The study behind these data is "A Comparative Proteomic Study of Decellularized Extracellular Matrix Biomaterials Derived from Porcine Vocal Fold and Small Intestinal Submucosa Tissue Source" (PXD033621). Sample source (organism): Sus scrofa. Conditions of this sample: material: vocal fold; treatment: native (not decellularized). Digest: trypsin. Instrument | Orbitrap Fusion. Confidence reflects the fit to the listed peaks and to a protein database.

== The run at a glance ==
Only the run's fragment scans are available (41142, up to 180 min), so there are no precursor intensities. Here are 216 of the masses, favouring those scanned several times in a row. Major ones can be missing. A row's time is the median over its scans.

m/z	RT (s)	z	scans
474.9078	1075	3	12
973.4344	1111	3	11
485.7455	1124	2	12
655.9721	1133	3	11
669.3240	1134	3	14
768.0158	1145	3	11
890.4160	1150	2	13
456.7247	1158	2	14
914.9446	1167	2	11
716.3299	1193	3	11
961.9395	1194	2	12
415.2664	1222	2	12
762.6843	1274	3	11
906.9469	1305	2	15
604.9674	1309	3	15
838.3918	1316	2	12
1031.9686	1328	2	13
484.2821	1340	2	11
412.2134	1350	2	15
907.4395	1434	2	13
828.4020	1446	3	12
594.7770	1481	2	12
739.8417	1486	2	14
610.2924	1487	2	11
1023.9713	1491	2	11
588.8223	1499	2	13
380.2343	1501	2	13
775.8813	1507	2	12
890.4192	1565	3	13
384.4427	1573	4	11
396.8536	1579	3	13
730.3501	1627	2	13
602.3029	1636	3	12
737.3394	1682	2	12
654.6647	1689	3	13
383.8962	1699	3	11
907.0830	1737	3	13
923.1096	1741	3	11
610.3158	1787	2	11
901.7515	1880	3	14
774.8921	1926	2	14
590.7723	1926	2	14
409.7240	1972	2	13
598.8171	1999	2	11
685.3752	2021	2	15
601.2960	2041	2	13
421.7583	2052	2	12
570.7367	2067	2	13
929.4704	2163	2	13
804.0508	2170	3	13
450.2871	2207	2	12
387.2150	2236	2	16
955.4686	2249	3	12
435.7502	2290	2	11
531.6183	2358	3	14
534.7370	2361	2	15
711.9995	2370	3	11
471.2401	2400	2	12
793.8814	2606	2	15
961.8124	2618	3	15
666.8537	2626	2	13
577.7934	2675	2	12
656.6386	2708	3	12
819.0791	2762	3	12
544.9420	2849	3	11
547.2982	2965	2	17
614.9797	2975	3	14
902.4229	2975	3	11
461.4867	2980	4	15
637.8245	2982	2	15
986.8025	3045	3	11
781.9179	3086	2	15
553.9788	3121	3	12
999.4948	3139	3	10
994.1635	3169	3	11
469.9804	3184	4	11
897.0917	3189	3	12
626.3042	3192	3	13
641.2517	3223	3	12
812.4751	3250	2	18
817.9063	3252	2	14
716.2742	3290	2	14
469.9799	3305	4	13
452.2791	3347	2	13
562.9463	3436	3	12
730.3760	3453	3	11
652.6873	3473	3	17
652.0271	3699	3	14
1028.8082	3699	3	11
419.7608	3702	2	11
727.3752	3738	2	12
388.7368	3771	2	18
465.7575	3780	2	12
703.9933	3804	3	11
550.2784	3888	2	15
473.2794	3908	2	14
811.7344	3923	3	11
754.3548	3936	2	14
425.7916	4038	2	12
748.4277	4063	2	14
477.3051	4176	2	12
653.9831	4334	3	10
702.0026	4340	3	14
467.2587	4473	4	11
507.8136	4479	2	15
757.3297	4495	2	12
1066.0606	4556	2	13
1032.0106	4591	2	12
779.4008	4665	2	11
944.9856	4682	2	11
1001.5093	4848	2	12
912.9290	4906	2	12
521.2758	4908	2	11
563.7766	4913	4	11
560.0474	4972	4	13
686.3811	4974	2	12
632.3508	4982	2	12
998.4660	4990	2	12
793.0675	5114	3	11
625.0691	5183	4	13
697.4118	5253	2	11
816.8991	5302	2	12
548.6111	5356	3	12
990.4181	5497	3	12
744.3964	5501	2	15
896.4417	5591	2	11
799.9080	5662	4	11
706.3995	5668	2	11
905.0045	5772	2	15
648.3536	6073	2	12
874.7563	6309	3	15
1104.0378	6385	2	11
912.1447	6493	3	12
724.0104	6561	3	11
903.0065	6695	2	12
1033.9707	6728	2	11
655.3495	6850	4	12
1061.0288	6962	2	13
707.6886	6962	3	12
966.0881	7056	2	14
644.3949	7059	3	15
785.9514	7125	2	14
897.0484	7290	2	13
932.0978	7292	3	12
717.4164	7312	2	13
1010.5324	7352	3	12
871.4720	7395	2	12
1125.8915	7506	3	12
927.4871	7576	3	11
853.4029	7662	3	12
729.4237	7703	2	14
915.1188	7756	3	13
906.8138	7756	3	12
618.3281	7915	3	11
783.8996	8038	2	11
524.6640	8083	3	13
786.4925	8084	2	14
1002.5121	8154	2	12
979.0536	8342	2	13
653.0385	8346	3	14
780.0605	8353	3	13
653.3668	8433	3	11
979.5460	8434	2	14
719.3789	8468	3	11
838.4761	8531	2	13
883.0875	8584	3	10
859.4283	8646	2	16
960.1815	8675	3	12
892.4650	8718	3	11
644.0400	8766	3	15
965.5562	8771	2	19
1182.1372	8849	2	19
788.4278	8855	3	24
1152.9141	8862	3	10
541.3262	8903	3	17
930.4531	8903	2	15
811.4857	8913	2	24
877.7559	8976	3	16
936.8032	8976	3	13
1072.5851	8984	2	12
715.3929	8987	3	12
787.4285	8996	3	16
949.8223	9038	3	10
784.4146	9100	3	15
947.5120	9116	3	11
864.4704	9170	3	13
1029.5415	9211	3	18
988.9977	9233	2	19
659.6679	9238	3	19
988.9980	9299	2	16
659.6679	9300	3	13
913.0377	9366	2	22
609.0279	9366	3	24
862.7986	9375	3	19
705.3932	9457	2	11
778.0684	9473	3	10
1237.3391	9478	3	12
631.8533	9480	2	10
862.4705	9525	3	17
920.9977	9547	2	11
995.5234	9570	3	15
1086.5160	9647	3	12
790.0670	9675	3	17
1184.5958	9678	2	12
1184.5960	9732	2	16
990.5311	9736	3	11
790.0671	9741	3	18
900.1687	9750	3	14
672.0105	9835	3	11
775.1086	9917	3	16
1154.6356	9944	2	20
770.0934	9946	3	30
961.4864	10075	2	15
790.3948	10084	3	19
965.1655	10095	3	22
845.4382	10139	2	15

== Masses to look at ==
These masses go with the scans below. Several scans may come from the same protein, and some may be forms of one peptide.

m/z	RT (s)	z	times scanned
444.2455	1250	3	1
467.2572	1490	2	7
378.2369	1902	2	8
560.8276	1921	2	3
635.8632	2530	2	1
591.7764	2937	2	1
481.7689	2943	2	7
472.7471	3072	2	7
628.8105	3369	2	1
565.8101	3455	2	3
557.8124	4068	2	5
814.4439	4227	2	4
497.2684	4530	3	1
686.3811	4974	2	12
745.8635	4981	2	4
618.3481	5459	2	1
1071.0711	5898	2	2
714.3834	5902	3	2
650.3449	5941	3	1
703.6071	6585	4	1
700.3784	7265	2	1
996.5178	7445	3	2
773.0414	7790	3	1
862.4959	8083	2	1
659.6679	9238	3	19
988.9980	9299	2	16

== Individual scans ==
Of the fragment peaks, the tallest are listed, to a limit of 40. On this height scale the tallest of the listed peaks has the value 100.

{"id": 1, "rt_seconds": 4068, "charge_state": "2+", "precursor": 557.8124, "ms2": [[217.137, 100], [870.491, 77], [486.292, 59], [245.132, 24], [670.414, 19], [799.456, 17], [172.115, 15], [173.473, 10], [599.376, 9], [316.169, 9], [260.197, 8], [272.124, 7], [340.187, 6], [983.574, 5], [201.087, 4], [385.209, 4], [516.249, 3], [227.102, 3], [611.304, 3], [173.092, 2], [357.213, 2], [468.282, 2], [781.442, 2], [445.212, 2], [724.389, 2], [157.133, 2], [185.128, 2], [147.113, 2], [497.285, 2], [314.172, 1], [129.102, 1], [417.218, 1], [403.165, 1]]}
Assigned peaks: a2 (217.137), y8 (870.491), y4 (486.292), b2 (245.132), y6 (670.414), y7 (799.456), y5 (599.376), b3 (316.169), y2 (260.197), AEA internal (272.124), IPE internal (340.187), y9 (983.574), AE internal (201.087), IAEA internal (385.209), b5 (516.249), PE internal (227.102), AE-CO internal (173.092), y4-H2O (468.282), y7-H2O (781.442), b4 (445.212), IA-CO internal (157.133), IA internal (185.128), y1 (147.113), IAE internal (314.172), y1-H2O (129.102), a4 (417.218)
Sequence: MIAEAIPELK [99%]

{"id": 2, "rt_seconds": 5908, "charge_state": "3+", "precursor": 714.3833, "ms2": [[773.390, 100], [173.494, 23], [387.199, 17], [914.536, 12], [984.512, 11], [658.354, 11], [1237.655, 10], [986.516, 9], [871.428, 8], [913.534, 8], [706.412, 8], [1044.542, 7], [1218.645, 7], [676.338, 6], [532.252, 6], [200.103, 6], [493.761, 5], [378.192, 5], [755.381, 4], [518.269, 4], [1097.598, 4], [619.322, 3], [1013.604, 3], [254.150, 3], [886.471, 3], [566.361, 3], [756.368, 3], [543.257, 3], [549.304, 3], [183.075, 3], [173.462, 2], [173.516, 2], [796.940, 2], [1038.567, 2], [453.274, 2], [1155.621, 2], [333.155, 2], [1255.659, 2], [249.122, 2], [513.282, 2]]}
Assigned peaks: y8 (773.390), y8^2+ (387.199), b9 (984.512), b12-H2O (1237.655), b8 (871.428), y11 (1044.542), y7 (676.338), b5 (532.252), b2 (200.103), y8-H2O^2+ (378.192), y8-H2O (755.381), y5 (518.269), b10 (1097.598), y6 (619.322), y9 (886.471), y8-NH3 (756.368), b2-NH3 (183.075), y16-NH3^2+ (796.940), PEIL internal (453.274), QFG internal (333.155), b12 (1255.659)
Sequence: AQFGQPEILLGTIPGTGGTQR [99%]

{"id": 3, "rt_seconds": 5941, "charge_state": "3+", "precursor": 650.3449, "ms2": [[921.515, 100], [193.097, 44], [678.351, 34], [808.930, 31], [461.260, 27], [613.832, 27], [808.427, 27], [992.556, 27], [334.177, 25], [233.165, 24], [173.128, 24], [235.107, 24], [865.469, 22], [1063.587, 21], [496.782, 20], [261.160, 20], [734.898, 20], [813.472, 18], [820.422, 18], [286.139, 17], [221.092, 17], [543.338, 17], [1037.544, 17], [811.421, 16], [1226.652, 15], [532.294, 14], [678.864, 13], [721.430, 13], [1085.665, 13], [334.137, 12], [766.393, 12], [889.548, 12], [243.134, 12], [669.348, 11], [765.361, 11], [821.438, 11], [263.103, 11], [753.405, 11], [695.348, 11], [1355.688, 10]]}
Assigned peaks: y9 (921.515), a2 (193.097), y13^2+ (678.351), y15^2+ M+1 (808.930), y9^2+ (461.260), y12^2+ (613.832), y15^2+ (808.427), y10 (992.556), b3 (334.177), IF-CO internal (233.165), YA internal (235.107), y11 (1063.587), y10^2+ (496.782), IF internal (261.160), y14^2+ (734.898), DAV internal (286.139), b2 (221.092), y12 (1226.652), y11^2+ (532.294), LE internal (243.134), y13-H2O^2+ (669.348), y13 (1355.688)
Sequence: GYIFLEYAAPAHALDAVK [90%]

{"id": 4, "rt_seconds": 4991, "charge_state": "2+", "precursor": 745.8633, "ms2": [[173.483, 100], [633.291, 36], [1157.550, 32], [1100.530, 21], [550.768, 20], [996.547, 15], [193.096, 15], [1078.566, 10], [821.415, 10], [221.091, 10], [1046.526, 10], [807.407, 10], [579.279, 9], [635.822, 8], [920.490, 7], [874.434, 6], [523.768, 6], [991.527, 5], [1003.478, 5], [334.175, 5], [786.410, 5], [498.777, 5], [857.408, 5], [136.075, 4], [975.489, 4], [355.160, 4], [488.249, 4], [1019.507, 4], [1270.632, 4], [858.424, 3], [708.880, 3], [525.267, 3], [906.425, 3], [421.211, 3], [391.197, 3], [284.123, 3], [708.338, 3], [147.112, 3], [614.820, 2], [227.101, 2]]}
Assigned peaks: y5 (633.291), y10 (1157.550), y9 (1100.530), y9^2+ (550.768), a2 (193.096), b2 (221.091), y10^2+ (579.279), y11^2+ (635.822), y7 (874.434), y8 (1003.478), b3 (334.175), y7-NH3 (857.408), imm(Y) (136.075), PEQ internal (355.160), b5 (488.249), y11 (1270.632), y3 (421.211), b4 (391.197), GPE internal (284.123), y1 (147.112), PE internal (227.101)
Sequence: GYLGPEQLPDC[+58.0055]LK [99%]
Apparently also in the isolation window: AVGHLDDLPGALSALSDLHAHK, 3+, precursor 746.39. Ions: y7 (807.407), b8 (821.415), y8 (920.490), b10 (975.489), y9 (991.527), b11 (1046.526), y10 (1078.566)

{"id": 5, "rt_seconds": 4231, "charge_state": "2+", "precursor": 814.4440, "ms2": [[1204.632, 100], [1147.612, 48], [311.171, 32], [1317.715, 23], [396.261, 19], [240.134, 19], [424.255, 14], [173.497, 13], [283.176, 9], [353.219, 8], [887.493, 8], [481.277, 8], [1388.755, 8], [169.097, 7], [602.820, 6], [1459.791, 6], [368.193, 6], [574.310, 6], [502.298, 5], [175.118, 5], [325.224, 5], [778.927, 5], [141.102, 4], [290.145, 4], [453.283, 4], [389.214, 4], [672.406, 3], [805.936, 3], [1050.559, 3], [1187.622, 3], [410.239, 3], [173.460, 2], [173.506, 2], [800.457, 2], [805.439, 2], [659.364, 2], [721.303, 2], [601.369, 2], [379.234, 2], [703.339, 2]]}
Assigned peaks: y11 (1204.632), y10 (1147.612), b4 (311.171), y12 (1317.715), a5 (396.261), b3 (240.134), b5 (424.255), a4 (283.176), PAAI internal (353.219), y8 (887.493), b6 (481.277), y13 (1388.755), b2 (169.097), y11^2+ (602.820), y14 (1459.791), y10^2+ (574.310), y4 (502.298), y1 (175.118), y15^2+ (778.927), a2 (141.102), y2 (290.145), a6 (453.283), y3 (389.214), y6 (672.406), precursor-NH3^2+ (805.936), y9 (1050.559), PAAIG internal (410.239), y7 (800.457), precursor-H2O^2+ (805.439), y12^2+ (659.364), y5 (601.369)
Sequence: APAAIGPYSQAVLVDR [99%]

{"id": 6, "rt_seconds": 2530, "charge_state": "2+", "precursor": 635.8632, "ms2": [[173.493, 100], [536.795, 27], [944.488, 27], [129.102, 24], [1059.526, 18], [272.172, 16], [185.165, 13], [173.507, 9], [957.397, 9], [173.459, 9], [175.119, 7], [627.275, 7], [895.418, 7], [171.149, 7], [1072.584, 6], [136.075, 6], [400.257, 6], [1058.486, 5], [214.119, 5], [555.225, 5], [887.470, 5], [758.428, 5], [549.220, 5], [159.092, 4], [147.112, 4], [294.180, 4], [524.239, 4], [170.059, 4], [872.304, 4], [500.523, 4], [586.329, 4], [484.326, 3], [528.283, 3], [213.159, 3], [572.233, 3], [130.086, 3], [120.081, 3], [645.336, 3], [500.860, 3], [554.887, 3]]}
Assigned peaks: y9^2+ (536.795), y8 (944.488), y1 (175.119), a2 (171.149), y9 (1072.584), y7 (887.470), y6 (758.428), y10^2+ (586.329), y4 (484.326), y9-NH3^2+ (528.283), y5 (645.336)
Sequence: VVKGELC[+58.0055]PVLR [99%]

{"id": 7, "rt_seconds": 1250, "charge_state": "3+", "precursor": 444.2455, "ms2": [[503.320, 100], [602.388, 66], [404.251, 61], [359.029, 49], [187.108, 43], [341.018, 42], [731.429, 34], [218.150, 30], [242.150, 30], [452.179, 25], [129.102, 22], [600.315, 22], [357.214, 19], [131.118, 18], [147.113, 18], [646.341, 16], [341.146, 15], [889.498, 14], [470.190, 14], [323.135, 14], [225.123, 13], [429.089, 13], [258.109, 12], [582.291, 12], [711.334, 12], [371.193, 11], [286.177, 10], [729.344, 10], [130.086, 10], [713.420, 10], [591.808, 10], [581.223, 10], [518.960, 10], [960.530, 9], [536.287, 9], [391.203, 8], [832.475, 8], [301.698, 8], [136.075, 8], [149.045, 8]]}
Assigned peaks: y4 (503.320), y5 (602.388), y3 (404.251), y6 (731.429), y2 (218.150), b2 (242.150), y1-H2O (129.102), y11-H2O^2+ (600.315), y6-H2O^2+ (357.214), y1 (147.113), y8 (889.498), b2-NH3 (225.123), QE internal (258.109), b6-H2O (582.291), b7-H2O (711.334), b3 (371.193), VK[+58.0055] internal (286.177), b7 (729.344), y1-NH3 (130.086), y6-H2O (713.420), y9 (960.530), y10-H2O^2+ (536.287), y7 (832.475), y5^2+ (301.698)
Sequence: IQEAGTEVVK[+58.0055]AK [75%]

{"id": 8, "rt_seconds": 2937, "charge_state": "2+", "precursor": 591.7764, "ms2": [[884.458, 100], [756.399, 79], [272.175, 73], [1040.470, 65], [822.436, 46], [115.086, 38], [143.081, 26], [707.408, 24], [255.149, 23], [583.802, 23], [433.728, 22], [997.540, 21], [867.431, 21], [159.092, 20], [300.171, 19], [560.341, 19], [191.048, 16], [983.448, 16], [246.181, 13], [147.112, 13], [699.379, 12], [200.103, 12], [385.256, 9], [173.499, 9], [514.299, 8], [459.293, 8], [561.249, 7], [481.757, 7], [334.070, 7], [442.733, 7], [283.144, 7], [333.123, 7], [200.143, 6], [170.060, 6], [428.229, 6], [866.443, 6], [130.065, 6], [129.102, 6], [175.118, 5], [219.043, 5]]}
Assigned peaks: y9 (1040.470), y7 (822.436), a2 (115.086), b2 (143.081), y6 (707.408), y5 (560.341), y8 (983.448), y2 (246.181), y1 (147.112), b3 (200.103), y4 (459.293), GC[+58.0055]D internal (334.070), y1-H2O (129.102)
Sequence: AAGC[+58.0055]DFTNVVK [99%]
Apparently also in the isolation window: WLQGGQELPR, 2+, precursor 592.31. Ions: y1 (175.118), b2 (300.171), y3 (385.256), b3 (428.229), y4 (514.299), y6 (699.379), y7 (756.399), y8 (884.458), y9 (997.540)

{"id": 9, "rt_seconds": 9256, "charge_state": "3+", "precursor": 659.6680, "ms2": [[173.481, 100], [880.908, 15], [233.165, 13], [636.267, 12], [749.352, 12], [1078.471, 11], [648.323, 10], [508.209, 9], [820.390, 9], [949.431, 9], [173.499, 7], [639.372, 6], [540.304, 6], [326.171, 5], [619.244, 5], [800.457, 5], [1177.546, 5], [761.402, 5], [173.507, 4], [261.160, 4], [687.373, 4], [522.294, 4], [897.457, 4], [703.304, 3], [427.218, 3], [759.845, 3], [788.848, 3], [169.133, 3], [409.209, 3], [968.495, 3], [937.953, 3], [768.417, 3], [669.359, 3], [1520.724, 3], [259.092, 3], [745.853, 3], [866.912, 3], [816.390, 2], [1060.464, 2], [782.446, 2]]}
Assigned peaks: a2 (233.165), y5 (636.267), y6 (749.352), y9 (1078.471), y4 (508.209), y7 (820.390), y8 (949.431), PVETLV internal (639.372), PVETL internal (540.304), PVE internal (326.171), y5-NH3 (619.244), b7 (800.457), y10 (1177.546), b2 (261.160), b6 (687.373), PVET internal (427.218), b6-H2O (669.359), y13 (1520.724), y9-H2O (1060.464), b7-H2O (782.446)
Sequence: IFPVETLVEEAIQC[+58.0055]AEK [99%]

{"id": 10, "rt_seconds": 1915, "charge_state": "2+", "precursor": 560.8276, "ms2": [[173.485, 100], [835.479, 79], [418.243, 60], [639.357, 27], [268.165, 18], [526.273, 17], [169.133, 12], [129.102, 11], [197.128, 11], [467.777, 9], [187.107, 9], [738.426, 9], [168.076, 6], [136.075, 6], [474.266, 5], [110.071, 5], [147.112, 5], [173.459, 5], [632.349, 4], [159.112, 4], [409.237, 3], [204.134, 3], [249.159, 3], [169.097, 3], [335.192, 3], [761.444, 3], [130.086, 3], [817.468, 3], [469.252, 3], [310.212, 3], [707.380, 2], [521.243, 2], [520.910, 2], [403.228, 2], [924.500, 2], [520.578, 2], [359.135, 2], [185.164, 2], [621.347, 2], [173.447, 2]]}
Assigned peaks: y9 (835.479), y9^2+ (418.243), y7 (639.357), b3-H2O (268.165), y6 (526.273), VP-CO internal (169.133), y1-H2O (129.102), VP internal (197.128), y10^2+ (467.777), b2 (187.107), y8 (738.426), imm(H) (110.071), y1 (147.112), a2 (159.112), y2 (204.134), b2-H2O (169.097), y1-NH3 (130.086), y5 (469.252), PVI internal (310.212)
Sequence: VSVPVIGGHAGK [99%]

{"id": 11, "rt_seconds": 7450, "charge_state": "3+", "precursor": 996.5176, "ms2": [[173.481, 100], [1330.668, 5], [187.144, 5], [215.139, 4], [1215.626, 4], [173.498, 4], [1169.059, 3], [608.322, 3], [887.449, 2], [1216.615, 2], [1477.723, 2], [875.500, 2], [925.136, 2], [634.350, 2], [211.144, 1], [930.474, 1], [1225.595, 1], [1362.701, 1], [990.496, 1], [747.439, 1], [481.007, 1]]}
Assigned peaks: y23^2+ (1330.668), a2 (187.144), b2 (215.139), y11 (1215.626), y20^2+ (1169.059), y11^2+ (608.322), y23^3+ (887.449), y21-H2O^2+ (1216.615), y13 (1477.723), y8 (875.500), y24^3+ (925.136), y6 (634.350), y16^2+ (930.474), y21^2+ (1225.595), y12 (1362.701), precursor-H2O^3+ (990.496), y7 (747.439)
Sequence: TIIPLISQC[+58.0055]TPK[+58.0055]VDFPQDQLSTLTGR [40%]

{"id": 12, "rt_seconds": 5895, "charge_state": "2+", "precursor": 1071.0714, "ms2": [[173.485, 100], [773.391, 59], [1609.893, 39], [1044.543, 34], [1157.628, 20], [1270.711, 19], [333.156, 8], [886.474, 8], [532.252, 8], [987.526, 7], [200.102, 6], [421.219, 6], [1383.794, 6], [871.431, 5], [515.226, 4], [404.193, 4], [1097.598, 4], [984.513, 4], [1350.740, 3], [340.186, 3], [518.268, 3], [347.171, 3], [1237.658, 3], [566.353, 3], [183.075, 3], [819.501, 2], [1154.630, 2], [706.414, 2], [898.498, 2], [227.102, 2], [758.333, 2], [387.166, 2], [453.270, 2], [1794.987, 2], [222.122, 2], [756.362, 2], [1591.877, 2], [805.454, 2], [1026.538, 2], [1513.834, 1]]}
The same neutral mass as scan 2, at another charge and at about the same time. Shared peaks include that scan's b5, b8, b9, b10, y5, y8, y9 and y11.
Assigned peaks: y8 (773.391), y16 (1609.893), y11 (1044.543), y12 (1157.628), y13 (1270.711), QFG internal (333.156), y9 (886.474), b5 (532.252), y10 (987.526), b2 (200.102), y14 (1383.794), b8 (871.431), b5-NH3 (515.226), b4 (404.193), b10 (1097.598), b9 (984.513), b13-H2O (1350.740), PEI internal (340.186), y5 (518.268), b3 (347.171), b12-H2O (1237.658), PEILL internal (566.353), b2-NH3 (183.075), b11 (1154.630), PE internal (227.102), b4-NH3 (387.166), PEIL internal (453.270), y18 (1794.987), y8-NH3 (756.362), y16-H2O (1591.877), y16^2+ (805.454), y11-H2O (1026.538)
Sequence: AQFGQPEILLGTIPGTGGTQR [99%]

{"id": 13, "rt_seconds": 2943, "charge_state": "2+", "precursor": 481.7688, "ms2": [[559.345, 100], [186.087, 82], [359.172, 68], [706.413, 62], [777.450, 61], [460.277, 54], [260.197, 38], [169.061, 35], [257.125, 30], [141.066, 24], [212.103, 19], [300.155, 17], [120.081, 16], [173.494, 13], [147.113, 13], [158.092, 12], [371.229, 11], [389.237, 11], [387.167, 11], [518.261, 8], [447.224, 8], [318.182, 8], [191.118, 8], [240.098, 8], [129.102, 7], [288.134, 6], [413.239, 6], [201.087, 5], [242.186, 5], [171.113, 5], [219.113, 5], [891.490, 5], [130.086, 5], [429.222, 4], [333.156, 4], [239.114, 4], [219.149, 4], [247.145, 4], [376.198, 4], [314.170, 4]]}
Assigned peaks: y5 (559.345), b2 (186.087), y6 (706.413), y7 (777.450), y4 (460.277), y2 (260.197), b2-NH3 (169.061), b3 (257.125), VAE internal (300.155), imm(F) (120.081), y1 (147.113), a2 (158.092), y3-H2O (371.229), y3 (389.237), b4-NH3 (387.167), FVAE internal (447.224), AFV internal (318.182), AF-CO internal (191.118), b3-NH3 (240.098), y1-H2O (129.102), VAEL internal (413.239), AE internal (201.087), y2-H2O (242.186), VA internal (171.113), AF internal (219.113), y8 (891.490), y1-NH3 (130.086), NAF internal (333.156), b3-H2O (239.114), FV-CO internal (219.149), FV internal (247.145), AEL internal (314.170)
Sequence: ANAFVAELK [99%]

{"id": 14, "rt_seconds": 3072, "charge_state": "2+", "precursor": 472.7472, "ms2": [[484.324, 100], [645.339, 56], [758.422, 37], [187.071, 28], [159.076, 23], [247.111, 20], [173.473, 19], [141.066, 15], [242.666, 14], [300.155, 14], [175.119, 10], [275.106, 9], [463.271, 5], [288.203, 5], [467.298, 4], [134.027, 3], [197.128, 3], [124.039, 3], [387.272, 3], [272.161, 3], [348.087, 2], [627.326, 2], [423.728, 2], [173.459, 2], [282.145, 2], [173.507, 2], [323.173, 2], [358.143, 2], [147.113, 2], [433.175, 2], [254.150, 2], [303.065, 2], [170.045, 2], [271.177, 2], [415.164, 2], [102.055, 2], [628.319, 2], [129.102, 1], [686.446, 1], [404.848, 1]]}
Relative to scan 6, the neutral mass is about 326.23 Da lighter. Recurring here: scan 6's y1, y4, y5 and y6.
Assigned peaks: y4 (484.324), y5 (645.339), y6 (758.422), b2 (187.071), a2 (159.076), LC[+58.0055]-CO internal (247.111), y4^2+ (242.666), b3 (300.155), y1 (175.119), LC[+58.0055] internal (275.106), y2 (288.203), y4-NH3 (467.298), PV internal (197.128), y3 (387.272), a3 (272.161), b3-H2O (282.145), y5^2+ (323.173), C[+58.0055]PV internal (358.143), y2-NH3 (271.177), imm(E) (102.055)
Sequence: GELC[+58.0055]PVLR [99%]

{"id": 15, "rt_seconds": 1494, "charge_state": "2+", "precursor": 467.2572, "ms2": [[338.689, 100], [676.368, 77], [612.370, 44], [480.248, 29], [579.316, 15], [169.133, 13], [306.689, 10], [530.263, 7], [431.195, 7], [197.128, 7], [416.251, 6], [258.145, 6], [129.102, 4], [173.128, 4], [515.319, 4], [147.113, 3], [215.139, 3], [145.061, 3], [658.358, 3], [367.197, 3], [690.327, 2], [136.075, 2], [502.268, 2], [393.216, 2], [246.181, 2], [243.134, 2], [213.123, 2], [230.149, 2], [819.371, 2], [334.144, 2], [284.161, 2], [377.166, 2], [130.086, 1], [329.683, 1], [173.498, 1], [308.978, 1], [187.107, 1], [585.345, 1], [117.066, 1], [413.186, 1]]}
Assigned peaks: y6^2+ (338.689), y6 (676.368), y6-CH4SO (612.370), y4 (480.248), y5 (579.316), PV-CO internal (169.133), y6-CH4SO^2+ (306.689), PVSM[+15.9949]V internal (530.263), PVSM[+15.9949] internal (431.195), PV internal (197.128), y4-CH4SO (416.251), b3 (258.145), y1-H2O (129.102), y5-CH4SO (515.319), y1 (147.113), b2 (145.061), y6-H2O (658.358), y3 (393.216), y2 (246.181), a3 (230.149), VSM[+15.9949] internal (334.144), PVS internal (284.161), y1-NH3 (130.086), y6-H2O^2+ (329.683), VS internal (187.107), a2 (117.066)
Sequence: SGIPVSM[+15.9949]VK [99%]

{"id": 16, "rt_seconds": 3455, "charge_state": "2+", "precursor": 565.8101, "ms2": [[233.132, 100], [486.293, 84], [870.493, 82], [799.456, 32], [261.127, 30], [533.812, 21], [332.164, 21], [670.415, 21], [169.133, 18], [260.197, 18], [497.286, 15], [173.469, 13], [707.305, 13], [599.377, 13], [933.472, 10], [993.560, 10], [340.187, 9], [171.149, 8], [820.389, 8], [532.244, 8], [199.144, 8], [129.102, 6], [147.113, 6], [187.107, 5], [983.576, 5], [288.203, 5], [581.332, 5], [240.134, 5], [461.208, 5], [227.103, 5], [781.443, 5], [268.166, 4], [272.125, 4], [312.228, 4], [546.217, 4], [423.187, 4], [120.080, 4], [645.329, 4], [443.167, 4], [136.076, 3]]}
Against scan 1, the neutral mass is about 16.00 Da heavier. The peaks in common include scan 1's y1, y2, y4, y5, y6, y7, y8 and y9. Shifted by that mass: scan 1's b2 to 261.127, b3 to 332.164, b4 to 461.208, b5 to 532.244.
Assigned peaks: a2 (233.132), y4 (486.293), y8 (870.493), y7 (799.456), b2 (261.127), precursor-CH4SO^2+ (533.812), b3 (332.164), y6 (670.415), y2 (260.197), y5 (599.377), IPE internal (340.187), b5 (532.244), y1-H2O (129.102), y1 (147.113), y9 (983.576), b6-CH4SO (581.332), b4 (461.208), PE internal (227.103), y7-H2O (781.443), b3-CH4SO (268.166), AEA internal (272.125), b6 (645.329)
Sequence: M[+15.9949]IAEAIPELK [99%]

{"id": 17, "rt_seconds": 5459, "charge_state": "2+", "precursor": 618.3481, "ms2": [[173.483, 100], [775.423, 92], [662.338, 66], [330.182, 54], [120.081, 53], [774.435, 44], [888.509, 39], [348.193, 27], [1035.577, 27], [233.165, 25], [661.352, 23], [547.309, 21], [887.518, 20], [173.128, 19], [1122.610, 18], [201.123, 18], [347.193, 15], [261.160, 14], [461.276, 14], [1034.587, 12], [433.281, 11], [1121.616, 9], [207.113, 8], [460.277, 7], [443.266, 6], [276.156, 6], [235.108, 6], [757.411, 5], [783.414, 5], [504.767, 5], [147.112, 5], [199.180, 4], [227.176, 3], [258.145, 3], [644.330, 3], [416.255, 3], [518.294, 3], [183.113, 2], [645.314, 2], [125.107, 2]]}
Assigned peaks: y7 (775.423), y6 (662.338), b3-H2O (330.182), imm(F) (120.081), y8 (888.509), b3 (348.193), y9 (1035.577), FL-CO internal (233.165), y5 (547.309), a2 (173.128), y10 (1122.610), b2 (201.123), y3 (347.193), FL internal (261.160), b4 (461.276), a4 (433.281), SF-CO internal (207.113), y4 (460.277), b4-H2O (443.266), y2 (276.156), SF internal (235.108), y7-H2O (757.411), y1 (147.112), LL-CO internal (199.180), LL internal (227.176), y2-H2O (258.145), y6-H2O (644.330), y9^2+ (518.294), b2-H2O (183.113), y6-NH3 (645.314)
Sequence: LSFLLN[+0.9840]SIAEK [99%]

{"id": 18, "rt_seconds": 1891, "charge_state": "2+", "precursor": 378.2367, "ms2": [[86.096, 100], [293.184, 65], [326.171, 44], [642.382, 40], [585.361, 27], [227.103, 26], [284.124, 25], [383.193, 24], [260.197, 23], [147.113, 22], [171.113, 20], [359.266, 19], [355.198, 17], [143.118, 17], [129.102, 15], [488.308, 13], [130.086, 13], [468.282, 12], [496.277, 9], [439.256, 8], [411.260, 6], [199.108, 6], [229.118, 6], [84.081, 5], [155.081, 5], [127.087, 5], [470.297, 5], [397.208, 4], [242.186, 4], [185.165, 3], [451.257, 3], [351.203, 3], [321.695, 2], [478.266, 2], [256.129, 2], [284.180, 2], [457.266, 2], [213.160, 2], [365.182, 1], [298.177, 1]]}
Assigned peaks: imm(L/I) (86.096), y5^2+ (293.184), PEV internal (326.171), y6 (642.382), y5 (585.361), PE internal (227.103), GPE internal (284.124), GPEV internal (383.193), y2 (260.197), y1 (147.113), b2 (171.113), y3 (359.266), a2 (143.118), y1-H2O (129.102), y4 (488.308), y1-NH3 (130.086), a5 (468.282), b5 (496.277), PEVI internal (439.256), PE-CO internal (199.108), EV internal (229.118), imm(K-NH3) (84.081), GP internal (155.081), GP-CO internal (127.087), y4-H2O (470.297), b4 (397.208), y2-H2O (242.186), VI-CO internal (185.165), y6^2+ (321.695), b5-H2O (478.266), y5-H2O^2+ (284.180), VI internal (213.160)
Sequence: LGPEVIK [98%]

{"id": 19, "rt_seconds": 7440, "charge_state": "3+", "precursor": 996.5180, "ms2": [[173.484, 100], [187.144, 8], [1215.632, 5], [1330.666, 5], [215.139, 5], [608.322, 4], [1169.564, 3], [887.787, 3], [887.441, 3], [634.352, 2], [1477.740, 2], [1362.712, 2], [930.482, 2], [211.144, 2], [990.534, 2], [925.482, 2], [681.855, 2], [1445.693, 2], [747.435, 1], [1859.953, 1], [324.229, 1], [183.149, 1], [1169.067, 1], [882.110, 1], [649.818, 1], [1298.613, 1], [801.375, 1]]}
Assigned peaks: a2 (187.144), y11 (1215.632), y23^2+ (1330.666), b2 (215.139), y11^2+ (608.322), y20^2+ M+1 (1169.564), y23^3+ (887.441), y6 (634.352), y13 (1477.740), y12 (1362.712), y16^2+ (930.482), y9 (990.534), y12^2+ (681.855), y7 (747.435), y16 (1859.953), IIP internal (324.229), y20^2+ (1169.067)
Sequence: TIIPLISQC[+58.0055]TPK[+58.0055]VDFPQDQLSTLTGR [40%]

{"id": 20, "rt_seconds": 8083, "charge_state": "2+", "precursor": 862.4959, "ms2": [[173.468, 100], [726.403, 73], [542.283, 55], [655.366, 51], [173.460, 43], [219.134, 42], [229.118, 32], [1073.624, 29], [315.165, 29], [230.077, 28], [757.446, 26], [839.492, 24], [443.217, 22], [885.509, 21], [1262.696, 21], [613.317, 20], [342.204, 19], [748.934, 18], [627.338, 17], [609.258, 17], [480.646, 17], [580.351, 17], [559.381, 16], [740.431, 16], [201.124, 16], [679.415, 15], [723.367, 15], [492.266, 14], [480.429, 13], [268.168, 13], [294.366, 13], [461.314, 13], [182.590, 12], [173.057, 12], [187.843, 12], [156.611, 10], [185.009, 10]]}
Assigned peaks: b7 (726.403), b5 (542.283), b6 (655.366), y2 (219.134), b2 (229.118), y8 (757.446), b8 (839.492), EIEA internal (443.217), y9 (885.509), b3 (342.204), a2 (201.124), GPL internal (268.168)
Sequence: VEIEAIAIQGPLVTASL [99%]

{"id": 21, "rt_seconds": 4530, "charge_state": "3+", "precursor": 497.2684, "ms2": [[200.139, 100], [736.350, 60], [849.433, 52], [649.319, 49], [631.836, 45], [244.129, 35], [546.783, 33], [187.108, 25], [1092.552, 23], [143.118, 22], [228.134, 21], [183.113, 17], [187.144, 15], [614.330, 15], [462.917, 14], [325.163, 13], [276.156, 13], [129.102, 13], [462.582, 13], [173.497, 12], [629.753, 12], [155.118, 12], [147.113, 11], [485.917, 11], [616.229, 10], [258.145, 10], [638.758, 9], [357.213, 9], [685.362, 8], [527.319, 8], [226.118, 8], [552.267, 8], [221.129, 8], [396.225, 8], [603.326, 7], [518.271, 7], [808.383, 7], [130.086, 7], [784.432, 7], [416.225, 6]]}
Assigned peaks: a2 (200.139), y6 (736.350), y7 (849.433), y5 (649.319), y11^2+ (631.836), GK[+58.0055] internal (244.129), y9^2+ (546.783), y9 (1092.552), b2 (228.134), y5^2+ (325.163), y2 (276.156), y1-H2O (129.102), y1 (147.113), y2-H2O (258.145), IGK[+58.0055] internal (357.213), y4 (552.267), y10^2+ (603.326), y8^2+ (518.271), y1-NH3 (130.086)
Sequence: NLGIGK[+58.0055]ISPFEEK [75%]

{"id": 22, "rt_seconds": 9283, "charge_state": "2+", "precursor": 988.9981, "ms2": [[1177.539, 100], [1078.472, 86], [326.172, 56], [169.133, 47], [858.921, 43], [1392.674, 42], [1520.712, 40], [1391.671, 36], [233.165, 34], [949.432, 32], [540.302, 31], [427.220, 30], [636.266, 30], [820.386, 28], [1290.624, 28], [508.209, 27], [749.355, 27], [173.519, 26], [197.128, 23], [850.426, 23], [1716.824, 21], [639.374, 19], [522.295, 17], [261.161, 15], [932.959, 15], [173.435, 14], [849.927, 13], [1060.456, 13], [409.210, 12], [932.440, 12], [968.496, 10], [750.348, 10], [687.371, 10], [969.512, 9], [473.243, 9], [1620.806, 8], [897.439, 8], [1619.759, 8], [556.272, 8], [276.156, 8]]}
Same neutral mass as scan 9, in a different charge state and at about the same time. Recurring here: scan 9's y4, y5, y6, y7, y8, y9, y10 and y13.
Assigned peaks: y10 (1177.539), y9 (1078.472), PVE internal (326.172), PV-CO internal (169.133), y15^2+ (858.921), y12 M+1 (1392.674), y13 (1520.712), y12 (1391.671), a2 (233.165), y8 (949.432), PVETL internal (540.302), PVET internal (427.220), y5 (636.266), y7 (820.386), y11 (1290.624), y4 (508.209), y6 (749.355), PV internal (197.128), y15 (1716.824), PVETLV internal (639.374), b2 (261.161), y9-H2O (1060.456), b6 (687.371), y2 (276.156)
Sequence: IFPVETLVEEAIQC[+58.0055]AEK [99%]

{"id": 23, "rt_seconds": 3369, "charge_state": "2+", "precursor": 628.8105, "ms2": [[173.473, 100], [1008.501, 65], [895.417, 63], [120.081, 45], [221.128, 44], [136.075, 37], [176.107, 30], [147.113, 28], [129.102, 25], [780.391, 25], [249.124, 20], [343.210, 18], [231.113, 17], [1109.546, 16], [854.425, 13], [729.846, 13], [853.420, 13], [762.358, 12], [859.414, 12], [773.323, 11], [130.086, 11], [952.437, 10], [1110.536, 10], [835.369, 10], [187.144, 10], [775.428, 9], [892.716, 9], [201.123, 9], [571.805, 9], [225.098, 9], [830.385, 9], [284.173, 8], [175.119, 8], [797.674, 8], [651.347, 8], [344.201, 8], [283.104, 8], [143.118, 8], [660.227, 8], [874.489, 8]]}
Assigned peaks: y8 (1008.501), y7 (895.417), imm(F) (120.081), a2 (221.128), imm(Y) (136.075), y1 (147.113), y1-H2O (129.102), y6 (780.391), b2 (249.124), b2-H2O (231.113), y9 (1109.546), y1-NH3 (130.086), y5 (651.347), b3-H2O (344.201)
Sequence: FTLDEQNYVK [99%]

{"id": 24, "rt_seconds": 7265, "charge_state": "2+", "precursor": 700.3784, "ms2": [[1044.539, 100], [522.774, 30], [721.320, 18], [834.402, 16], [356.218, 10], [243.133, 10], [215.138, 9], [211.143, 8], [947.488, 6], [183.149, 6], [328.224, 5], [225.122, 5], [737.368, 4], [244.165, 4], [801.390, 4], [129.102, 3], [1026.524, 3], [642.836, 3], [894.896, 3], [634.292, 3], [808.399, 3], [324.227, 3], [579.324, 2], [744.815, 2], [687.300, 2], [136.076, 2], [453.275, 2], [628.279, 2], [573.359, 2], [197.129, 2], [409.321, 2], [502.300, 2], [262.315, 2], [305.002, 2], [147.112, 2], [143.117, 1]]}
Assigned peaks: y9 (1044.539), y9^2+ (522.774), y6 (721.320), y7 (834.402), b3 (356.218), b2 (243.133), a2 (215.138), IP internal (211.143), y8 (947.488), IP-CO internal (183.149), a3 (328.224), b2-H2O (225.122), y2 (244.165), y1-H2O (129.102), y9-H2O (1026.524), y5 (634.292), IIP internal (324.227), b4 (453.275), y1 (147.112)
Sequence: [+27.9949]-TIIPLISQC[+58.0055]TPK [80%]; T[+27.9949]IIPLISQC[+58.0055]TPK [5%]
Localization is not certain.

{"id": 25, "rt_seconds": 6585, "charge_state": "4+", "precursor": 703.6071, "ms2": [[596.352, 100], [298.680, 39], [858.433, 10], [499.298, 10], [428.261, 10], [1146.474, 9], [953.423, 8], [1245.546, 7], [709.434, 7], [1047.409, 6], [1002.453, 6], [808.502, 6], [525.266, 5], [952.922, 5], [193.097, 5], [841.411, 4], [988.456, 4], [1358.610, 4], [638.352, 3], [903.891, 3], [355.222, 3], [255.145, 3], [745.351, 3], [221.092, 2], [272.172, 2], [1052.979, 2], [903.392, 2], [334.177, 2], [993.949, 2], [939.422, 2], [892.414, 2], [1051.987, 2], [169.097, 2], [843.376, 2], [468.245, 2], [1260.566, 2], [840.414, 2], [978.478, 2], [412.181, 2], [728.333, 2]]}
Assigned peaks: y6 (596.352), y6^2+ (298.680), b8 (858.433), y5 (499.298), y4 (428.261), b17^2+ M+1 (953.423), y7 (709.434), b18^2+ (1002.453), y8 (808.502), b17^2+ (952.922), a2 (193.097), b8-NH3 (841.411), b16^2+ M+1 (903.891), y7^2+ (355.222), y2-NH3 (255.145), b7 (745.351), b2 (221.092), y2 (272.172), b16^2+ (903.392), b3 (334.177), b18-NH3^2+ (993.949), b19^2+ (1051.987), PA internal (169.097), PEQL internal (468.245), GPEQ internal (412.181)
Sequence: GYLGPEQLPDC[+58.0055]LKGC[+58.0055]DVVVIPAGVPR [90%]

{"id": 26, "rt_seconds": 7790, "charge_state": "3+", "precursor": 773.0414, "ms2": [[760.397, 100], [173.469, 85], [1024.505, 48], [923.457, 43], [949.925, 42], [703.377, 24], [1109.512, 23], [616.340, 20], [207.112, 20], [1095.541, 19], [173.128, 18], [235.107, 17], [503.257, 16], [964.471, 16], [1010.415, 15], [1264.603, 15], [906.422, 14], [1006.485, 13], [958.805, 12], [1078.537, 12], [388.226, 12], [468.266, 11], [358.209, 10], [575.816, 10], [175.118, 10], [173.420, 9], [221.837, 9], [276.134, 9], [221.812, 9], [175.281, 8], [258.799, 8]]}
Assigned peaks: y7 (760.397), y9 (1024.505), y8 (923.457), y6 (703.377), y5 (616.340), a2 (207.112), y10 (1095.541), b2 (235.107), y4 (503.257), b9 (1010.415), y8-NH3 (906.422), y9-H2O (1006.485), y3 (388.226), y1 (175.118), FQ internal (276.134)
Sequence: SFEANAFQDVLATYGSLDNVR [99%]

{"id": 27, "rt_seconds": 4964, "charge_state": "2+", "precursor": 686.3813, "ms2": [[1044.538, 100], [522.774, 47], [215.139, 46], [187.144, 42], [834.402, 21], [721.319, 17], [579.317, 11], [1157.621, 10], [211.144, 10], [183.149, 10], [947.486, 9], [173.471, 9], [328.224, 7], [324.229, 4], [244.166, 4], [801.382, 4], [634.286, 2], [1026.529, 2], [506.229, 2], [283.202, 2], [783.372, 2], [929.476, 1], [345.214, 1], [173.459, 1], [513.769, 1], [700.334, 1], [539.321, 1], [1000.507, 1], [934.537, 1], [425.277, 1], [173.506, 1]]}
Assigned peaks: y9 (1044.538), y9^2+ (522.774), b2 (215.139), a2 (187.144), y7 (834.402), y6 (721.319), y10^2+ (579.317), y10 (1157.621), IP internal (211.144), IP-CO internal (183.149), y8 (947.486), b3 (328.224), IIP internal (324.229), y2 (244.166), y5 (634.286), y9-H2O (1026.529), y4 (506.229), y8-H2O (929.476), y3 (345.214), y9-H2O^2+ (513.769), PLISQC[+58.0055] internal (700.334), PLISQ internal (539.321), b4 (425.277)
Sequence: TIIPLISQC[+58.0055]TPK [99%]

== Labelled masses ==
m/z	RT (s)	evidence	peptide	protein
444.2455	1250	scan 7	IQEAGTEVVK[+58.0055]AK (uncertain)	MDH2, if the peptide is right
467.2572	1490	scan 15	SGIPVSM[+15.9949]VK	BPIFB1
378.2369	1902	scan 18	LGPEVIK	BPIFB1
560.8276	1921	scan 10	VSVPVIGGHAGK	MDH2
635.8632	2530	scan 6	VVKGELC[+58.0055]PVLR	BPIFB1
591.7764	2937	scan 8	AAGC[+58.0055]DFTNVVK	RIDA
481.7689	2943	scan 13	ANAFVAELK	MDH2
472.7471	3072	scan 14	GELC[+58.0055]PVLR	BPIFB1
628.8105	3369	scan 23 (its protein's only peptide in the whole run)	FTLDEQNYVK	RNASEH1 (rests on one peptide)
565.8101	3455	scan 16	M[+15.9949]IAEAIPELK	MDH2
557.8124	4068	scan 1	MIAEAIPELK	MDH2
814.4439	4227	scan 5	APAAIGPYSQAVLVDR	RIDA
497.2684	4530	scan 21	NLGIGK[+58.0055]ISPFEEK (uncertain)	MDH2, if the peptide is right
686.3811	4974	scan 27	TIIPLISQC[+58.0055]TPK	MDH2
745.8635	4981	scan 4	GYLGPEQLPDC[+58.0055]LK	MDH2
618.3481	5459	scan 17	LSFLLN[+0.9840]SIAEK	BPIFB1
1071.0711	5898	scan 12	AQFGQPEILLGTIPGTGGTQR	ECHS1
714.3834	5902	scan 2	AQFGQPEILLGTIPGTGGTQR	ECHS1
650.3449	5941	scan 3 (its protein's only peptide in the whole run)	GYIFLEYAAPAHALDAVK	EIF3B (rests on one peptide)
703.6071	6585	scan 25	GYLGPEQLPDC[+58.0055]LKGC[+58.0055]DVVVIPAGVPR	MDH2
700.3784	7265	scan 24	[+27.9949]-TIIPLISQC[+58.0055]TPK (site uncertain)	MDH2
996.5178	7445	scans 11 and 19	TIIPLISQC[+58.0055]TPK[+58.0055]VDFPQDQLSTLTGR (only a guess)	MDH2, if the peptide is right
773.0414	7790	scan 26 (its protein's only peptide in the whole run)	SFEANAFQDVLATYGSLDNVR	N-acetylglucosamine-6-phosphate deacetylase (A0A8D0UEB3) (rests on one peptide)
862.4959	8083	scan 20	VEIEAIAIQGPLVTASL	RIDA
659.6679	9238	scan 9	IFPVETLVEEAIQC[+58.0055]AEK	ECHS1
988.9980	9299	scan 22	IFPVETLVEEAIQC[+58.0055]AEK	ECHS1

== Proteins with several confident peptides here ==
- Scans 1, 4, 10, 13, 16, 24, 25 and 27: 6 peptides of Malate dehydrogenase, mitochondrial (MDH2, P00346). These scans cover residues 79-104, 177-185, 192-215 and 315-324 of its 338 residues. Scans 7, 11, 19 and 21 may belong here too.
- Scans 2, 9, 12 and 22: 2 peptides of Enoyl-CoA hydratase, mitochondrial (ECHS1, A0A287AA21). These scans cover residues 196-216 and 250-266 of its 328 residues.
- Scans 5, 8 and 20: 3 peptides of 2-iminobutanoate/2-iminopropanoate deaminase (RIDA, A0A8D0NPR8). These scans cover residues 14-29, 68-78 and 121-137 of its 137 residues.
- Scans 6, 14, 15, 17 and 18: 5 peptides of BPI fold containing family B member 1 (BPIFB1, A0A8D1KXC5). These scans cover residues 31-37, 170-180, 192-202 and 441-449 of its 472 residues.